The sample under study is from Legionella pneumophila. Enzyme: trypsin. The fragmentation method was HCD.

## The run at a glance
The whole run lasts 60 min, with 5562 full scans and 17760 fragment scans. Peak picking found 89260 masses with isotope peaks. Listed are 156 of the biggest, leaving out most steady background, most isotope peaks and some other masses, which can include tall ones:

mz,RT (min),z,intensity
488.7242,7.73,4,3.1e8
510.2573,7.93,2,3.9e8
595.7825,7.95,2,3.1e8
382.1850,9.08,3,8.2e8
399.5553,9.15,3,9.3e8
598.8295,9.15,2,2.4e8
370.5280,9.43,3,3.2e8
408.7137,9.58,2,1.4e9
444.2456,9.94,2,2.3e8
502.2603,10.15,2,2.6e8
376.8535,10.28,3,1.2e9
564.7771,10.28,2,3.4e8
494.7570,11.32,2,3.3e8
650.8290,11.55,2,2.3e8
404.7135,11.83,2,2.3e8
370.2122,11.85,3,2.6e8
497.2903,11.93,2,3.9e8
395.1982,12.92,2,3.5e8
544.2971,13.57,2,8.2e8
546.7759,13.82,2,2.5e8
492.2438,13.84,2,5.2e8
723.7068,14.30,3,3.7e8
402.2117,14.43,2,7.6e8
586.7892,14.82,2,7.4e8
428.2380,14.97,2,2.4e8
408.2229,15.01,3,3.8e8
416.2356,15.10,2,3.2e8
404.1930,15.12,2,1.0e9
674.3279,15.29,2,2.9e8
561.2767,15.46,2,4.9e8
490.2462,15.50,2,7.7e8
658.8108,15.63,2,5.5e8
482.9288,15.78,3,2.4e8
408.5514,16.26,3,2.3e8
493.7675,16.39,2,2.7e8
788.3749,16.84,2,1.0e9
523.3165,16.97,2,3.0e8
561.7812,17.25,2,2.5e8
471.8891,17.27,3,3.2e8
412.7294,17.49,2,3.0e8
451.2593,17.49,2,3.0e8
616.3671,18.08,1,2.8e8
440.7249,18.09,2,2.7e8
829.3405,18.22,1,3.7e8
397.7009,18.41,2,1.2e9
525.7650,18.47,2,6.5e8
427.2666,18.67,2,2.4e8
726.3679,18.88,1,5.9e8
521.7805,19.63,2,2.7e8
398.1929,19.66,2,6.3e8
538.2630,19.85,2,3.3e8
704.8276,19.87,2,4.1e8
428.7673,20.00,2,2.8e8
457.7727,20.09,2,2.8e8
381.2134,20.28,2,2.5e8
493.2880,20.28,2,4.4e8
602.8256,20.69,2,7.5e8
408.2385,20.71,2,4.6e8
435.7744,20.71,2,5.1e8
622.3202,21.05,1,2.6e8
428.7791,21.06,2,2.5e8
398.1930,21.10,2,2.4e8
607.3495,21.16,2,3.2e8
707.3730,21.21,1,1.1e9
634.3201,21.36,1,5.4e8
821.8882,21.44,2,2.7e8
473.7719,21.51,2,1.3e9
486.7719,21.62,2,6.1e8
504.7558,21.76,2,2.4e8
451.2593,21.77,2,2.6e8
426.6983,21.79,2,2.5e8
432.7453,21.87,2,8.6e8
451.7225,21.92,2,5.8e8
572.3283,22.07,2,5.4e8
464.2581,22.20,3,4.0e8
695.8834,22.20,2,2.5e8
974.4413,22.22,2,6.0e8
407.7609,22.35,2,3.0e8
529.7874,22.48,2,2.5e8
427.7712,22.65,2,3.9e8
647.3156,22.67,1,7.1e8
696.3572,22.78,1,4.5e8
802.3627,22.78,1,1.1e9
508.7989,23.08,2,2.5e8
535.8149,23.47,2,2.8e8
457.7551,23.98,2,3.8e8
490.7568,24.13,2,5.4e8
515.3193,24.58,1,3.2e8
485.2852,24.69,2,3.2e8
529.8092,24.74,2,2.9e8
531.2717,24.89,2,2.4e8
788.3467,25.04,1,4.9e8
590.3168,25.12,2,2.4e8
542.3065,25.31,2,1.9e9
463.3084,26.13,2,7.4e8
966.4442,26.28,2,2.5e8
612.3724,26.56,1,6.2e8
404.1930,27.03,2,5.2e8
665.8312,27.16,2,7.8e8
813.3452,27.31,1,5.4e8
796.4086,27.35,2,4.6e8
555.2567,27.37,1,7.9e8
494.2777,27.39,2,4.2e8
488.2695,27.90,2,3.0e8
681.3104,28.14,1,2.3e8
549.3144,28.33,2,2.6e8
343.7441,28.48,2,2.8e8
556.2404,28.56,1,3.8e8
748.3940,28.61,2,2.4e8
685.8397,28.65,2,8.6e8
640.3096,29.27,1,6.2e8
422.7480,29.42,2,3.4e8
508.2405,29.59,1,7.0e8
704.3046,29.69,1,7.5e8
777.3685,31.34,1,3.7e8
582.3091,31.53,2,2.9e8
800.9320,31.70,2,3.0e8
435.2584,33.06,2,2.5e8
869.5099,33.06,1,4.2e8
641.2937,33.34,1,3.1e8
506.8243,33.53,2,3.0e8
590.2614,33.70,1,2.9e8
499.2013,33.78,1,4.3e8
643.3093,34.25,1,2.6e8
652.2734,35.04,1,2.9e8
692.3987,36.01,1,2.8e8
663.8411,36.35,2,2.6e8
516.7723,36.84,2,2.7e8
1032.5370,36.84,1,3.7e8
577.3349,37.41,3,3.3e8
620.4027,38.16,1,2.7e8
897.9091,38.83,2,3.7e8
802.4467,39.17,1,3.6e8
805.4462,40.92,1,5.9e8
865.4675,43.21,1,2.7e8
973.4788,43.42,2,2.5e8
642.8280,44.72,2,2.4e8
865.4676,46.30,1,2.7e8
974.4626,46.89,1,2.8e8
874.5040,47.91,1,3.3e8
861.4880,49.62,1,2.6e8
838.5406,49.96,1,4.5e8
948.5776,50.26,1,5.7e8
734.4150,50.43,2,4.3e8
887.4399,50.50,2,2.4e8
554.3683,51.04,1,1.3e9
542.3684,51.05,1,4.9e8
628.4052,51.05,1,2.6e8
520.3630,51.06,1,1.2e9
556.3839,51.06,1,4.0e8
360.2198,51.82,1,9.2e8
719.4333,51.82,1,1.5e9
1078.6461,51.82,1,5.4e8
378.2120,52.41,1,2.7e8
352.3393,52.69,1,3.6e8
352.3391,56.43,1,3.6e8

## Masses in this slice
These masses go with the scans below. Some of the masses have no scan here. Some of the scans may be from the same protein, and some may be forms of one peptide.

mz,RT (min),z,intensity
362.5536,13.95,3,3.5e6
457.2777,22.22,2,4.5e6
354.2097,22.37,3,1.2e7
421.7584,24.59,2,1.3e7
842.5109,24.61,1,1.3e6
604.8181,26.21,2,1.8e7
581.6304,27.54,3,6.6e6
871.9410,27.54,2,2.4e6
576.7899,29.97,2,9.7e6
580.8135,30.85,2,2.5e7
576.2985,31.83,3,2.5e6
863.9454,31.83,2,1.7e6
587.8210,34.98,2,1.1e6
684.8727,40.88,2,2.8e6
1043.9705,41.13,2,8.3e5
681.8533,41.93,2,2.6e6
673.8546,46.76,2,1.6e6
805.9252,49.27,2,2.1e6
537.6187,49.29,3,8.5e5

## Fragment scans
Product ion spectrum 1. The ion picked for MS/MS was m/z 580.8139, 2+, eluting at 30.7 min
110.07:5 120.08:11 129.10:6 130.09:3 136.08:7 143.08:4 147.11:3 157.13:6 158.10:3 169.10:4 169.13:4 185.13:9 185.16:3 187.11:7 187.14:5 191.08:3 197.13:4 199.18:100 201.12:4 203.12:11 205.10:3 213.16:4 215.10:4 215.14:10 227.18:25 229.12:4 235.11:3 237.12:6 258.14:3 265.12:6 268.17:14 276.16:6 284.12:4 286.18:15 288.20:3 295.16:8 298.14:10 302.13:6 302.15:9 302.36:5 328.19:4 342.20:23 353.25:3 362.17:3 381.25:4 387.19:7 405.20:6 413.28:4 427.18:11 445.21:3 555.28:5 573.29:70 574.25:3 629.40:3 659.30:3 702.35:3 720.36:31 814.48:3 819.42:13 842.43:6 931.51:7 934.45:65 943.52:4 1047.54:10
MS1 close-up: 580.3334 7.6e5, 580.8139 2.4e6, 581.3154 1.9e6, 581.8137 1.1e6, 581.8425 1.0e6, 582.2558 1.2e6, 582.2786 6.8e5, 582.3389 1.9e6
Annotation:
- 120.08: immonium F
- 129.10: y_1-H2O
- 130.09: y_1-NH3
- 147.11: y_1
- 169.10: int(PA)
- 187.11: int(DV-CO)
- 199.18: a_2
- 201.12: int(ID-CO)
- 215.10: int(DV)
- 227.18: b_2
- 229.12: int(ID)
- 258.14: y_2-H2O
- 276.16: y_2
- 298.14: int(PAE)
- 328.19: int(IDV)
- 342.20: b_3
- 362.17: int(DVF)
- 387.19: y_3-H2O
- 405.20: y_3
- 427.18: int(PAEE)
- 445.21: int(FPAE)
- 555.28: y_5-H2O
- 573.29: y_5
- 702.35: y_6-H2O
- 720.36: y_6
- 819.42: y_7
- 934.45: y_8
- 1047.54: y_9
ID: IIDVFPAEEK (high)

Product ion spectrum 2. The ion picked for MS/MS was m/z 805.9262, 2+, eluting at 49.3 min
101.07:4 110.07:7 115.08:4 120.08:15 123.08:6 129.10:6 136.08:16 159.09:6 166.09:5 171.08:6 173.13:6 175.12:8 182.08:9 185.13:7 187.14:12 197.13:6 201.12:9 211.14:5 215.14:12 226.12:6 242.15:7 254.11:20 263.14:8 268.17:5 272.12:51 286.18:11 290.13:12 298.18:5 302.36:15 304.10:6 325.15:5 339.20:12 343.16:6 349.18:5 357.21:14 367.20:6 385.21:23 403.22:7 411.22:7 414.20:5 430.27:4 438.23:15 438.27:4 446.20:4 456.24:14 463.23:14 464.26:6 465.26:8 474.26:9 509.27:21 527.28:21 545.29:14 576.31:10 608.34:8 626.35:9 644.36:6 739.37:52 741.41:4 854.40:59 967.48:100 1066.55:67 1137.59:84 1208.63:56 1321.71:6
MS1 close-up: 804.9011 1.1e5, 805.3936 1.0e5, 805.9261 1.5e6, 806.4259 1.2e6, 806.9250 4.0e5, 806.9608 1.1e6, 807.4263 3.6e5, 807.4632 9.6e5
Annotation:
- 136.08: immonium Y
- 171.08: b_2-H2O
- 175.12: y_1
- 185.13: int(LA)
- 187.14: int(TL-CO)
- 197.13: int(TL-H2O)
- 215.14: int(TL)
- 242.15: int(AAV)
- 268.17: int(TLA-H2O)
- 272.12: b_3-H2O
- 286.18: int(TLA)
- 290.13: b_3
- 349.18: y_3
- 357.21: int(TLAA)
- 385.21: b_4-H2O
- 403.22: b_4
- 446.20: y_4-NH3
- 456.24: b_5-H2O
- 463.23: y_4
- 474.26: b_5
- 527.28: b_6-H2O
- 545.29: b_6
- 576.31: y_5
- 626.35: b_7-H2O
- 644.36: b_7
- 739.37: y_6
- 854.40: y_7
- 967.48: y_8
- 1066.55: y_9
- 1137.59: y_10
- 1208.63: y_11
- 1321.71: y_12
ID: STTLAAVIDYINSSR (high)

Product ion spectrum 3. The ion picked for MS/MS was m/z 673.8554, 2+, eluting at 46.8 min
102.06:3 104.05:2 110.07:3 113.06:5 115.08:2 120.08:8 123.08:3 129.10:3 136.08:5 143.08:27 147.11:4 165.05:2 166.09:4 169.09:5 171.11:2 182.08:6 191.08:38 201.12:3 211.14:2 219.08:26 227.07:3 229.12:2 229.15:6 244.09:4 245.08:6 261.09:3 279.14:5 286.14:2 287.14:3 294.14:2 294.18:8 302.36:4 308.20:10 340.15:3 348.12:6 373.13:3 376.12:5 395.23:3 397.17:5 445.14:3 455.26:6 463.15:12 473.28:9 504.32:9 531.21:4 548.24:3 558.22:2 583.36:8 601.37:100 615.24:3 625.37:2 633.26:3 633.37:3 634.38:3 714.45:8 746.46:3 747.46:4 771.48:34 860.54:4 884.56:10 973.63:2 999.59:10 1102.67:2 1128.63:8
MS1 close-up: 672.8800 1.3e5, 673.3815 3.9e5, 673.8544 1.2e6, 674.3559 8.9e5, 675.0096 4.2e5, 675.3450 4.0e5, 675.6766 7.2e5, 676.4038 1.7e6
Annotation:
- 102.06: immonium E
- 104.05: immonium M
- 120.08: immonium F
- 129.10: y_1-H2O
- 147.11: y_1
- 171.11: int(LG)
- 191.08: a_2
- 201.12: int(DL-CO)
- 211.14: int(LP)
- 219.08: b_2
- 227.07: int(ED-H2O)
- 229.12: int(DL)
- 245.08: int(ED)
- 261.09: int(ME)
- 286.14: int(DLG)
- 294.18: y_2
- 308.20: int(LPP)
- 348.12: b_3
- 376.12: int(MED)
- 445.14: b_4-H2O
- 455.26: int(PPIF)
- 463.15: b_4
- 504.32: y_4
- 558.22: b_5-H2O
- 601.37: y_5
- 615.24: b_6-H2O
- 633.26: b_6
- 714.45: y_6
- 771.48: y_7
- 884.56: y_8
- 999.59: y_9
- 1128.63: y_10
ID: SMEDLGLPPIFK (high)

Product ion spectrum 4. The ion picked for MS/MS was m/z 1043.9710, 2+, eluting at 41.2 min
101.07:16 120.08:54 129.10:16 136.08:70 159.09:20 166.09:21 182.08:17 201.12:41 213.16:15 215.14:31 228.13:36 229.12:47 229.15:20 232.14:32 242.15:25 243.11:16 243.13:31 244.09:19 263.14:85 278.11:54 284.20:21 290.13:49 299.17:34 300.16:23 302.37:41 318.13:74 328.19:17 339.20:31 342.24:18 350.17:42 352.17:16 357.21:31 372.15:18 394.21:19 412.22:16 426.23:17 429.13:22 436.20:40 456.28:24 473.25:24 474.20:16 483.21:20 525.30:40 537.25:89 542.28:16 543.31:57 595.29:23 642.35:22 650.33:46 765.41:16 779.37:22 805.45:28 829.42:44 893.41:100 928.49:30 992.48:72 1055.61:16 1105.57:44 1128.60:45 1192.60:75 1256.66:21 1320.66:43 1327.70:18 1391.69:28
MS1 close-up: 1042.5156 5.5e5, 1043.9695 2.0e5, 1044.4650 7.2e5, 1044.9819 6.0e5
Annotation:
- 101.07: immonium Q
- 136.08: immonium Y
- 232.14: y_2
- 278.11: b_2
- 436.20: y_4
- 473.25: y_5-CH4SO
- 537.25: y_5
- 650.33: y_6
- 779.37: y_7
- 829.42: y_8-CH4SO
- 893.41: y_8
- 928.49: y_9-CH4SO
- 992.48: y_9
- 1105.57: y_10
- 1128.60: y_11-CH4SO
- 1192.60: y_11
- 1256.66: y_12-CH4SO
- 1320.66: y_12
- 1327.70: y_13-CH4SO
- 1391.69: y_13
ID: YNSSDEAQSLVNEITGM[Oxidation]GR (high)

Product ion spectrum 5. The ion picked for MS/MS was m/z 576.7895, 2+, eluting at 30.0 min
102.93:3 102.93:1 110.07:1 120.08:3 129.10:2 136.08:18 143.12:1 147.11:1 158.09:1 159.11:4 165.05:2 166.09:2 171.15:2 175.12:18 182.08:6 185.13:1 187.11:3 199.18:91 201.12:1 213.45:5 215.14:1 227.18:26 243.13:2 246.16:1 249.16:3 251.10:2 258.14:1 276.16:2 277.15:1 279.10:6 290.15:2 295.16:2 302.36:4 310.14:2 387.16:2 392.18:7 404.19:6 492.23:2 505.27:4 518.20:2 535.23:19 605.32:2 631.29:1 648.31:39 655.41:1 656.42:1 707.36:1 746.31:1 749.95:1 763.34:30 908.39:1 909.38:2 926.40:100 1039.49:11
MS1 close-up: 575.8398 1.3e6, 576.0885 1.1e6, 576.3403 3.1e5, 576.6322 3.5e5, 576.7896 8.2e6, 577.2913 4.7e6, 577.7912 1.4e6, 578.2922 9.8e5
Annotation:
- 136.08: immonium Y
- 158.09: y_1-NH3
- 175.12: y_1
- 199.18: a_2
- 227.18: b_2
- 249.16: int(IY-CO)
- 251.10: int(YD-CO)
- 277.15: int(IY)
- 279.10: int(YD)
- 290.15: y_2
- 387.16: y_3-NH3
- 392.18: int(IYD)
- 404.19: y_3
- 505.27: b_4
- 518.20: y_4-NH3
- 535.23: y_4
- 631.29: y_5-NH3
- 648.31: y_5
- 746.31: y_6-NH3
- 763.34: y_6
- 908.39: y_7-H2O
- 909.38: y_7-NH3
- 926.40: y_7
- 1039.49: y_8
ID: IIYDIMNDR (high)

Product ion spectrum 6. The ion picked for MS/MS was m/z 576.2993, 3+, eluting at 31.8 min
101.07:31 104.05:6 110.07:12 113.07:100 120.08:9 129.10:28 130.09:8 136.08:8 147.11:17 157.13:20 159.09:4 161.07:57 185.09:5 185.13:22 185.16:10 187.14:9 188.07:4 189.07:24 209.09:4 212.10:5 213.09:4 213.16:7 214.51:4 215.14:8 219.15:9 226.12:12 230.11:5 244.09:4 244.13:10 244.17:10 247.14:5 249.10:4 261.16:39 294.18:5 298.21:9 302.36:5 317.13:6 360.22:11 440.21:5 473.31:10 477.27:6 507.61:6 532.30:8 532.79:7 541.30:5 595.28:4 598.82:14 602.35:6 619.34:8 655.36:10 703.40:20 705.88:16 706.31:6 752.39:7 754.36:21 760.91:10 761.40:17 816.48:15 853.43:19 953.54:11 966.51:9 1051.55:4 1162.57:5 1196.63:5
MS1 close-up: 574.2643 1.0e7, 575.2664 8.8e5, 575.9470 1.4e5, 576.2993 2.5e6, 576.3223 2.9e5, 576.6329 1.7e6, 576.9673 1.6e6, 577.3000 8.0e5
Annotation:
- 101.07: immonium Q
- 104.05: immonium M
- 110.07: immonium H
- 129.10: y_1-H2O
- 130.09: y_1-NH3
- 147.11: y_1
- 161.07: a_2
- 185.16: int(LV-CO)
- 187.14: int(TL-CO)
- 189.07: b_2
- 212.10: int(QT-H2O)
- 213.16: int(LV)
- 215.14: int(TL)
- 230.11: int(QT)
- 244.09: int(DQ)
- 244.13: y_2-NH3
- 261.16: y_2
- 317.13: b_3
- 360.22: y_3
- 473.31: y_4
- 477.27: y_8++
- 532.30: y_9-H2O++
- 532.79: y_9-NH3++
- 541.30: y_9++
- 598.82: y_10++
- 602.35: y_5
- 655.36: y_11++
- 703.40: y_6
- 705.88: y_12++
- 760.91: y_13-H2O++
- 761.40: y_13-NH3++
- 816.48: y_7
- 953.54: y_8
- 1196.63: y_10
ID: GMQTLDQHLTELVNK (high)

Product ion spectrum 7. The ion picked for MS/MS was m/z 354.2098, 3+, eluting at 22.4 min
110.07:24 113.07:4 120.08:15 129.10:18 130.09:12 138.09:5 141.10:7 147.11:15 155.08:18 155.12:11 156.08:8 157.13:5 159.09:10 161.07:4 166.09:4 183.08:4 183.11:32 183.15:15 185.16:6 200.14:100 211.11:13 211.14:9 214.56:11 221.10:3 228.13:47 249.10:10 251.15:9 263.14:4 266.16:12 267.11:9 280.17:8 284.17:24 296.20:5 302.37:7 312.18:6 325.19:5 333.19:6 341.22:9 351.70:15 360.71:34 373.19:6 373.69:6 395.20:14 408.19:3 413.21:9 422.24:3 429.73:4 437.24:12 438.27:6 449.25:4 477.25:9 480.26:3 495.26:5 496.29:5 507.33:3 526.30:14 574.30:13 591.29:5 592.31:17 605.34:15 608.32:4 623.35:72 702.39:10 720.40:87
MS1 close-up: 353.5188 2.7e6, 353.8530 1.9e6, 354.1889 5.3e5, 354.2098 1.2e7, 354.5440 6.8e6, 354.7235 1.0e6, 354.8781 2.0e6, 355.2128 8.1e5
Annotation:
- 110.07: immonium H
- 129.10: y_1-H2O
- 130.09: y_1-NH3
- 147.11: y_1
- 183.15: int(LP-CO)
- 200.14: a_2
- 211.11: b_2-NH3
- 211.14: int(LP)
- 228.13: b_2
- 249.10: int(EH-H2O)
- 266.16: y_2-H2O
- 267.11: int(EH)
- 284.17: y_2
- 312.18: y_5++
- 325.19: int(NLP)
- 341.22: b_3
- 351.70: y_6-H2O++
- 360.71: y_6++
- 395.20: y_3-H2O
- 413.21: y_3
- 422.24: int(NLPP)
- 437.24: int(PPLE)
- 438.27: b_4
- 477.25: int(PLEH)
- 526.30: y_4
- 574.30: int(PPLEH)
- 605.34: y_5-H2O
- 623.35: y_5
- 702.39: y_6-H2O
- 720.40: y_6
ID: INLPPLEHK (high)

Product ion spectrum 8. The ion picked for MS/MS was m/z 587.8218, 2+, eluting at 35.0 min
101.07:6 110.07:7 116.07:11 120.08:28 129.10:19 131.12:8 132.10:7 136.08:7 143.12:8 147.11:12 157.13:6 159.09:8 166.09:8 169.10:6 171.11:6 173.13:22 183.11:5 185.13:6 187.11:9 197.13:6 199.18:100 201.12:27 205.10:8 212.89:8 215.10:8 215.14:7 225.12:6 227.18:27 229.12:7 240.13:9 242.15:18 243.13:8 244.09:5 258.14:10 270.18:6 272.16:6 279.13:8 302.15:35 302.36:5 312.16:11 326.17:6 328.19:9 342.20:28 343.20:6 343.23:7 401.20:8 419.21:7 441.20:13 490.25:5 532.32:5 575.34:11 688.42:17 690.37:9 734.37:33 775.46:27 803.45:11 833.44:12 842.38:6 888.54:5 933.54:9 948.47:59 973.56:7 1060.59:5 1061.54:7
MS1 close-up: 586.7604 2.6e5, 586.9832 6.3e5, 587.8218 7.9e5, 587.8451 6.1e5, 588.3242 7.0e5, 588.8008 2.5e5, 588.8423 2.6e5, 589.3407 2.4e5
Annotation:
- 120.08: immonium F
- 129.10: y_1-H2O
- 147.11: y_1
- 169.10: int(PA)
- 187.11: int(DV-CO)
- 199.18: a_2
- 201.12: int(ID-CO)
- 215.10: int(DV)
- 227.18: b_2
- 229.12: int(ID)
- 272.16: y_2-H2O
- 328.19: int(IDV)
- 342.20: b_3
- 401.20: y_3-H2O
- 419.21: y_3
- 441.20: int(PAEE[Methyl])
- 490.25: y_4
- 734.37: y_6
- 833.44: y_7
- 948.47: y_8
- 1061.54: y_9
ID: IIDVFPAEE[Methyl]K (low) / IIDVFPAE[Methyl]EK (low)

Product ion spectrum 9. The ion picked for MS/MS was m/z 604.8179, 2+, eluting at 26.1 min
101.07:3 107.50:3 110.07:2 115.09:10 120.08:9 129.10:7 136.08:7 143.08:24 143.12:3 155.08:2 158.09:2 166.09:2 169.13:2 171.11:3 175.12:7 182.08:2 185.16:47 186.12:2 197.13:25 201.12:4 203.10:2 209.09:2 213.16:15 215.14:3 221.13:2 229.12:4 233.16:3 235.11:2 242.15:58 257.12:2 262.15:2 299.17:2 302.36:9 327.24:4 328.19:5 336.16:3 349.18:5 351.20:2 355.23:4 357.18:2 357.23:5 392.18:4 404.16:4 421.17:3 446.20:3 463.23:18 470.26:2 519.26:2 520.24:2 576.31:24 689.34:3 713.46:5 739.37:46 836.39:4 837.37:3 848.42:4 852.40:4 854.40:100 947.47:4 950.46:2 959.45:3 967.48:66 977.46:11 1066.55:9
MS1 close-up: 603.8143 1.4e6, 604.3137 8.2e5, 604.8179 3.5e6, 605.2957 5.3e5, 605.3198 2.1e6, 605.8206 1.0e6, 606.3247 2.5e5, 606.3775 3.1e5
Against scan 2, the neutral mass is about 402.22 Da lighter. Recurring here: that scan's y_1, y_3, y_4, y_5, y_6, y_7, y_8 and y_9. Moved by the same mass: scan 2's b_6 to 143.08 (b_2 here), b_7 to 242.15 (b_3 here).
Annotation:
- 115.09: a_2
- 136.08: immonium Y
- 143.08: b_2
- 143.12: int(AV-CO)
- 158.09: y_1-NH3
- 171.11: int(AV)
- 175.12: y_1
- 185.16: int(VI-CO)
- 201.12: int(ID-CO)
- 213.16: int(VI)
- 229.12: int(ID)
- 242.15: b_3
- 262.15: y_2
- 327.24: a_4
- 328.19: int(VID)
- 349.18: y_3
- 355.23: b_4
- 392.18: int(IDY)
- 446.20: y_4-NH3
- 463.23: y_4
- 470.26: b_5
- 576.31: y_5
- 739.37: y_6
- 836.39: y_7-H2O
- 837.37: y_7-NH3
- 854.40: y_7
- 950.46: y_8-NH3
- 967.48: y_8
- 1066.55: y_9
ID: AAVIDYINSSR (high)

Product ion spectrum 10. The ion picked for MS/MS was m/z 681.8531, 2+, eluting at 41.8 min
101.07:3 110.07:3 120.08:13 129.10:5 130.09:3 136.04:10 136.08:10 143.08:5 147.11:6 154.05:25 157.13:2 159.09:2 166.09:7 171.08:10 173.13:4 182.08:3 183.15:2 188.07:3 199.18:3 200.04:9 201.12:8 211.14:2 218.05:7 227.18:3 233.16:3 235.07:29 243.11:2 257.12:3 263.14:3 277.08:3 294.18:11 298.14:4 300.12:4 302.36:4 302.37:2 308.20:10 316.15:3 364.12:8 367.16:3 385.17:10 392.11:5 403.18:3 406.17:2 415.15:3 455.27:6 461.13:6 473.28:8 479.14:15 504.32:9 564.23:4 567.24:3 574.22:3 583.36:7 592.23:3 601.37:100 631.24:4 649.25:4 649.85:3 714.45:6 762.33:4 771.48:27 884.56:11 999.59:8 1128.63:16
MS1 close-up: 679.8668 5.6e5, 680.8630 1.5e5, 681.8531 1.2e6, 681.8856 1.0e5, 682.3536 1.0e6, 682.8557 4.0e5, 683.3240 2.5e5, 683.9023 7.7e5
Compared with scan 3, the neutral mass is about 16.00 Da heavier. The peaks in common include that scan's y_2, y_4, y_5, y_6, y_7, y_8, y_9 and y_10. Shifted by that mass: that scan's b_2 to 235.07, b_3 to 364.12, b_4 to 479.14, b_6 to 649.25.
Annotation:
- 120.08: immonium F
- 129.10: y_1-H2O
- 130.09: y_1-NH3
- 147.11: y_1
- 171.08: b_2-CH4SO
- 183.15: int(LP-CO)
- 211.14: int(LP)
- 235.07: b_2
- 277.08: int(M[Oxidation]E)
- 294.18: y_2
- 300.12: b_3-CH4SO
- 308.20: int(LPP)
- 364.12: b_3
- 392.11: int(M[Oxidation]ED)
- 415.15: b_4-CH4SO
- 455.27: int(PPIF)
- 461.13: b_4-H2O
- 479.14: b_4
- 504.32: y_4
- 564.23: a_5
- 574.22: b_5-H2O
- 592.23: b_5
- 601.37: y_5
- 631.24: b_6-H2O
- 649.25: b_6
- 649.85: precursor-CH4SO++
- 714.45: y_6
- 762.33: b_7
- 771.48: y_7
- 884.56: y_8
- 999.59: y_9
- 1128.63: y_10
ID: SM[Oxidation]EDLGLPPIFK (high)

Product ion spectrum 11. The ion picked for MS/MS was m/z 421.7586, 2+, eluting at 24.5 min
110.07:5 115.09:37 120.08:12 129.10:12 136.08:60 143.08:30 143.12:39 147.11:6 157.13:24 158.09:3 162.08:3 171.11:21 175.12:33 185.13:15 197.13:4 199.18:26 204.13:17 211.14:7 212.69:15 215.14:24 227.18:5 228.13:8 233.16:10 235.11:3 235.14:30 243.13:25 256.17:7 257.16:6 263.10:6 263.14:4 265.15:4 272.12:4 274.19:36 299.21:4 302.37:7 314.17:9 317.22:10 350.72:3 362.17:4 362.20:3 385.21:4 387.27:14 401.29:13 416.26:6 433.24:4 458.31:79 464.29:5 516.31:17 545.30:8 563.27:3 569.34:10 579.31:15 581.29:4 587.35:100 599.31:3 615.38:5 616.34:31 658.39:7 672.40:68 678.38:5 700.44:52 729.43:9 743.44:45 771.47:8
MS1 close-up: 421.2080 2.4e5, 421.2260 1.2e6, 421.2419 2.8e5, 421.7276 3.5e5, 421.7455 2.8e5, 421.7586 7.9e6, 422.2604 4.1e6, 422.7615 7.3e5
Annotation:
- 115.09: a_2
- 143.08: b_2
- 158.09: y_1-NH3
- 175.12: y_1
- 256.17: b_3
- 257.16: y_2-NH3
- 274.19: y_2
- 314.17: int(ALE)
- 350.72: y_6++
- 385.21: b_4
- 387.27: y_3
- 458.31: y_4
- 587.35: y_5
- 700.44: y_6
- 771.47: y_7
ID: AALEALVR (high)

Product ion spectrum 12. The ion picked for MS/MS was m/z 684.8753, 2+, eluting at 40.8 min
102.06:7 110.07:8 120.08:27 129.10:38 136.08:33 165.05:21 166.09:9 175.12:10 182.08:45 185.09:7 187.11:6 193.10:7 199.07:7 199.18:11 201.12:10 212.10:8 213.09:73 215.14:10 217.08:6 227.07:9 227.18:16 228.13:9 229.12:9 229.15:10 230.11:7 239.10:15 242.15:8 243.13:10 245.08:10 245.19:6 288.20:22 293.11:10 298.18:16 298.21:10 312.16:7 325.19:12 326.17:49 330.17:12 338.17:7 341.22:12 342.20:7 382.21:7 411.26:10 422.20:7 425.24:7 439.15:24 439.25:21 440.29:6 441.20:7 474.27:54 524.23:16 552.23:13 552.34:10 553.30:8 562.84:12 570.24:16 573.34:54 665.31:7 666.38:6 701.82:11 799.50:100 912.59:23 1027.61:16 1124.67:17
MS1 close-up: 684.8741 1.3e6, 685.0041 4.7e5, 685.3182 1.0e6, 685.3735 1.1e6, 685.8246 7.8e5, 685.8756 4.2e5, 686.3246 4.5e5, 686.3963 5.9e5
Annotation:
- 102.06: a_1
- 175.12: y_1
- 217.08: a_2
- 227.07: b_2-H2O
- 245.08: b_2
- 288.20: y_2
- 326.17: int(PDI)
- 342.20: int(DII)
- 439.15: b_4-H2O
- 439.25: int(PDII)
- 441.20: int(DPDI)
- 474.27: y_4
- 552.23: b_5-H2O
- 552.34: int(PDIIL)
- 562.84: y_10++
- 570.24: b_5
- 573.34: y_5
- 665.31: b_6-H2O
- 799.50: y_7
- 912.59: y_8
- 1027.61: y_9
- 1124.67: y_10
ID: EDPDIILVGELR (high)

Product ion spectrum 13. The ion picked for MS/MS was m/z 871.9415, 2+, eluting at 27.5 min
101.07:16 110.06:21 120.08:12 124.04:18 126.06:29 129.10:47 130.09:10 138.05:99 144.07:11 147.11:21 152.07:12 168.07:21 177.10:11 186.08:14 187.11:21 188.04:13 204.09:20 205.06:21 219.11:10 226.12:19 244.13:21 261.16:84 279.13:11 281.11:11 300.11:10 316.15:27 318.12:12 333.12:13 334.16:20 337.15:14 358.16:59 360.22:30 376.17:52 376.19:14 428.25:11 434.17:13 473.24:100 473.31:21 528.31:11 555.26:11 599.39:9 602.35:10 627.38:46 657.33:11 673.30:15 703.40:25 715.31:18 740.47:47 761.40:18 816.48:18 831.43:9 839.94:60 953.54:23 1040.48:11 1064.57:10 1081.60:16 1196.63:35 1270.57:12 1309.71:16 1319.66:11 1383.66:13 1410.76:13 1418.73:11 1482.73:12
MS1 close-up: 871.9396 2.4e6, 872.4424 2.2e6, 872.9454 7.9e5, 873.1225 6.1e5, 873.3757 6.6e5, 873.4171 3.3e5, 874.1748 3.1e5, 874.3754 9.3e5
Against scan 6, the neutral mass is about 15.99 Da heavier. Recurring here: scan 6's y_2, y_3, y_4, y_5, y_6, y_7, y_8 and y_10. Moved by the same mass: that scan's b_2 to 205.06, b_3 to 333.12.
Annotation:
- 101.07: immonium Q
- 129.10: y_1-H2O
- 130.09: y_1-NH3
- 147.11: y_1
- 205.06: b_2
- 244.13: y_2-NH3
- 261.16: y_2
- 333.12: b_3
- 360.22: y_3
- 434.17: b_4
- 473.31: y_4
- 602.35: y_5
- 703.40: y_6
- 761.40: y_13-NH3++
- 816.48: y_7
- 839.94: precursor-CH4SO++
- 953.54: y_8
- 1040.48: b_9
- 1064.57: y_9-NH3
- 1081.60: y_9
- 1196.63: y_10
- 1270.57: b_11
- 1309.71: y_11
- 1319.66: b_12-CH4SO
- 1383.66: b_12
- 1410.76: y_12
- 1418.73: b_13-CH4SO
- 1482.73: b_13
ID: GM[Oxidation]QTLDQHLTELVNK (high)

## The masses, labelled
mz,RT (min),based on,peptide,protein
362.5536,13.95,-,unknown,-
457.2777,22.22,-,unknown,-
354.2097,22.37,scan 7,INLPPLEHK,Type IV pilus twitching motility protein PilT (A0A130WW17)
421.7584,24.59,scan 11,AALEALVR,fabL
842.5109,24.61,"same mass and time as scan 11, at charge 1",AALEALVR,fabL
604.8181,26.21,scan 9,AAVIDYINSSR,Type IV pilus twitching motility protein PilT (A0A130WW17)
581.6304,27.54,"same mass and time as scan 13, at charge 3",GM[Oxidation]QTLDQHLTELVNK,Type IV pilus twitching motility protein PilT (A0A130WW17)
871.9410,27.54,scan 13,GM[Oxidation]QTLDQHLTELVNK,Type IV pilus twitching motility protein PilT (A0A130WW17)
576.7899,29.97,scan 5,IIYDIMNDR,Type IV pilus twitching motility protein PilT (A0A130WW17)
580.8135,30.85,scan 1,IIDVFPAEEK,Type IV pilus twitching motility protein PilT (A0A130WW17)
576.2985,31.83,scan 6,GMQTLDQHLTELVNK,Type IV pilus twitching motility protein PilT (A0A130WW17)
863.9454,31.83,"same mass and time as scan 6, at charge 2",GMQTLDQHLTELVNK,Type IV pilus twitching motility protein PilT (A0A130WW17)
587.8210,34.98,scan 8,IIDVFPAEE[Methyl]K (site uncertain),Type IV pilus twitching motility protein PilT (A0A130WW17)
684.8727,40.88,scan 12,EDPDIILVGELR,Type IV pilus twitching motility protein PilT (A0A130WW17)
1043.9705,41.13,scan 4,YNSSDEAQSLVNEITGM[Oxidation]GR,fabL
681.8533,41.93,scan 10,SM[Oxidation]EDLGLPPIFK,Type IV pilus twitching motility protein PilT (A0A130WW17)
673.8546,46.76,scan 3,SMEDLGLPPIFK,Type IV pilus twitching motility protein PilT (A0A130WW17)
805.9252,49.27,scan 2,STTLAAVIDYINSSR,Type IV pilus twitching motility protein PilT (A0A130WW17)
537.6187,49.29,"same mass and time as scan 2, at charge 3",STTLAAVIDYINSSR,Type IV pilus twitching motility protein PilT (A0A130WW17)

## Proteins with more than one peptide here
- Scans 1, 2, 3, 5, 6, 7, 8, 9, 10, 12 and 13: 8 peptides of Type IV pilus twitching motility protein PilT (JBJ86_13080, A0A130WW17). These scans cover residues 37-45, 50-58, 105-116, 137-151, 195-206, 240-249 and 312-326 of its 344 residues.
- Scans 4 and 11: 2 peptides of Enoyl-[acyl-carrier-protein] reductase FabL (fabL, A0AAN5Q458). These scans cover residues 40-58 and 161-168 of its 252 residues.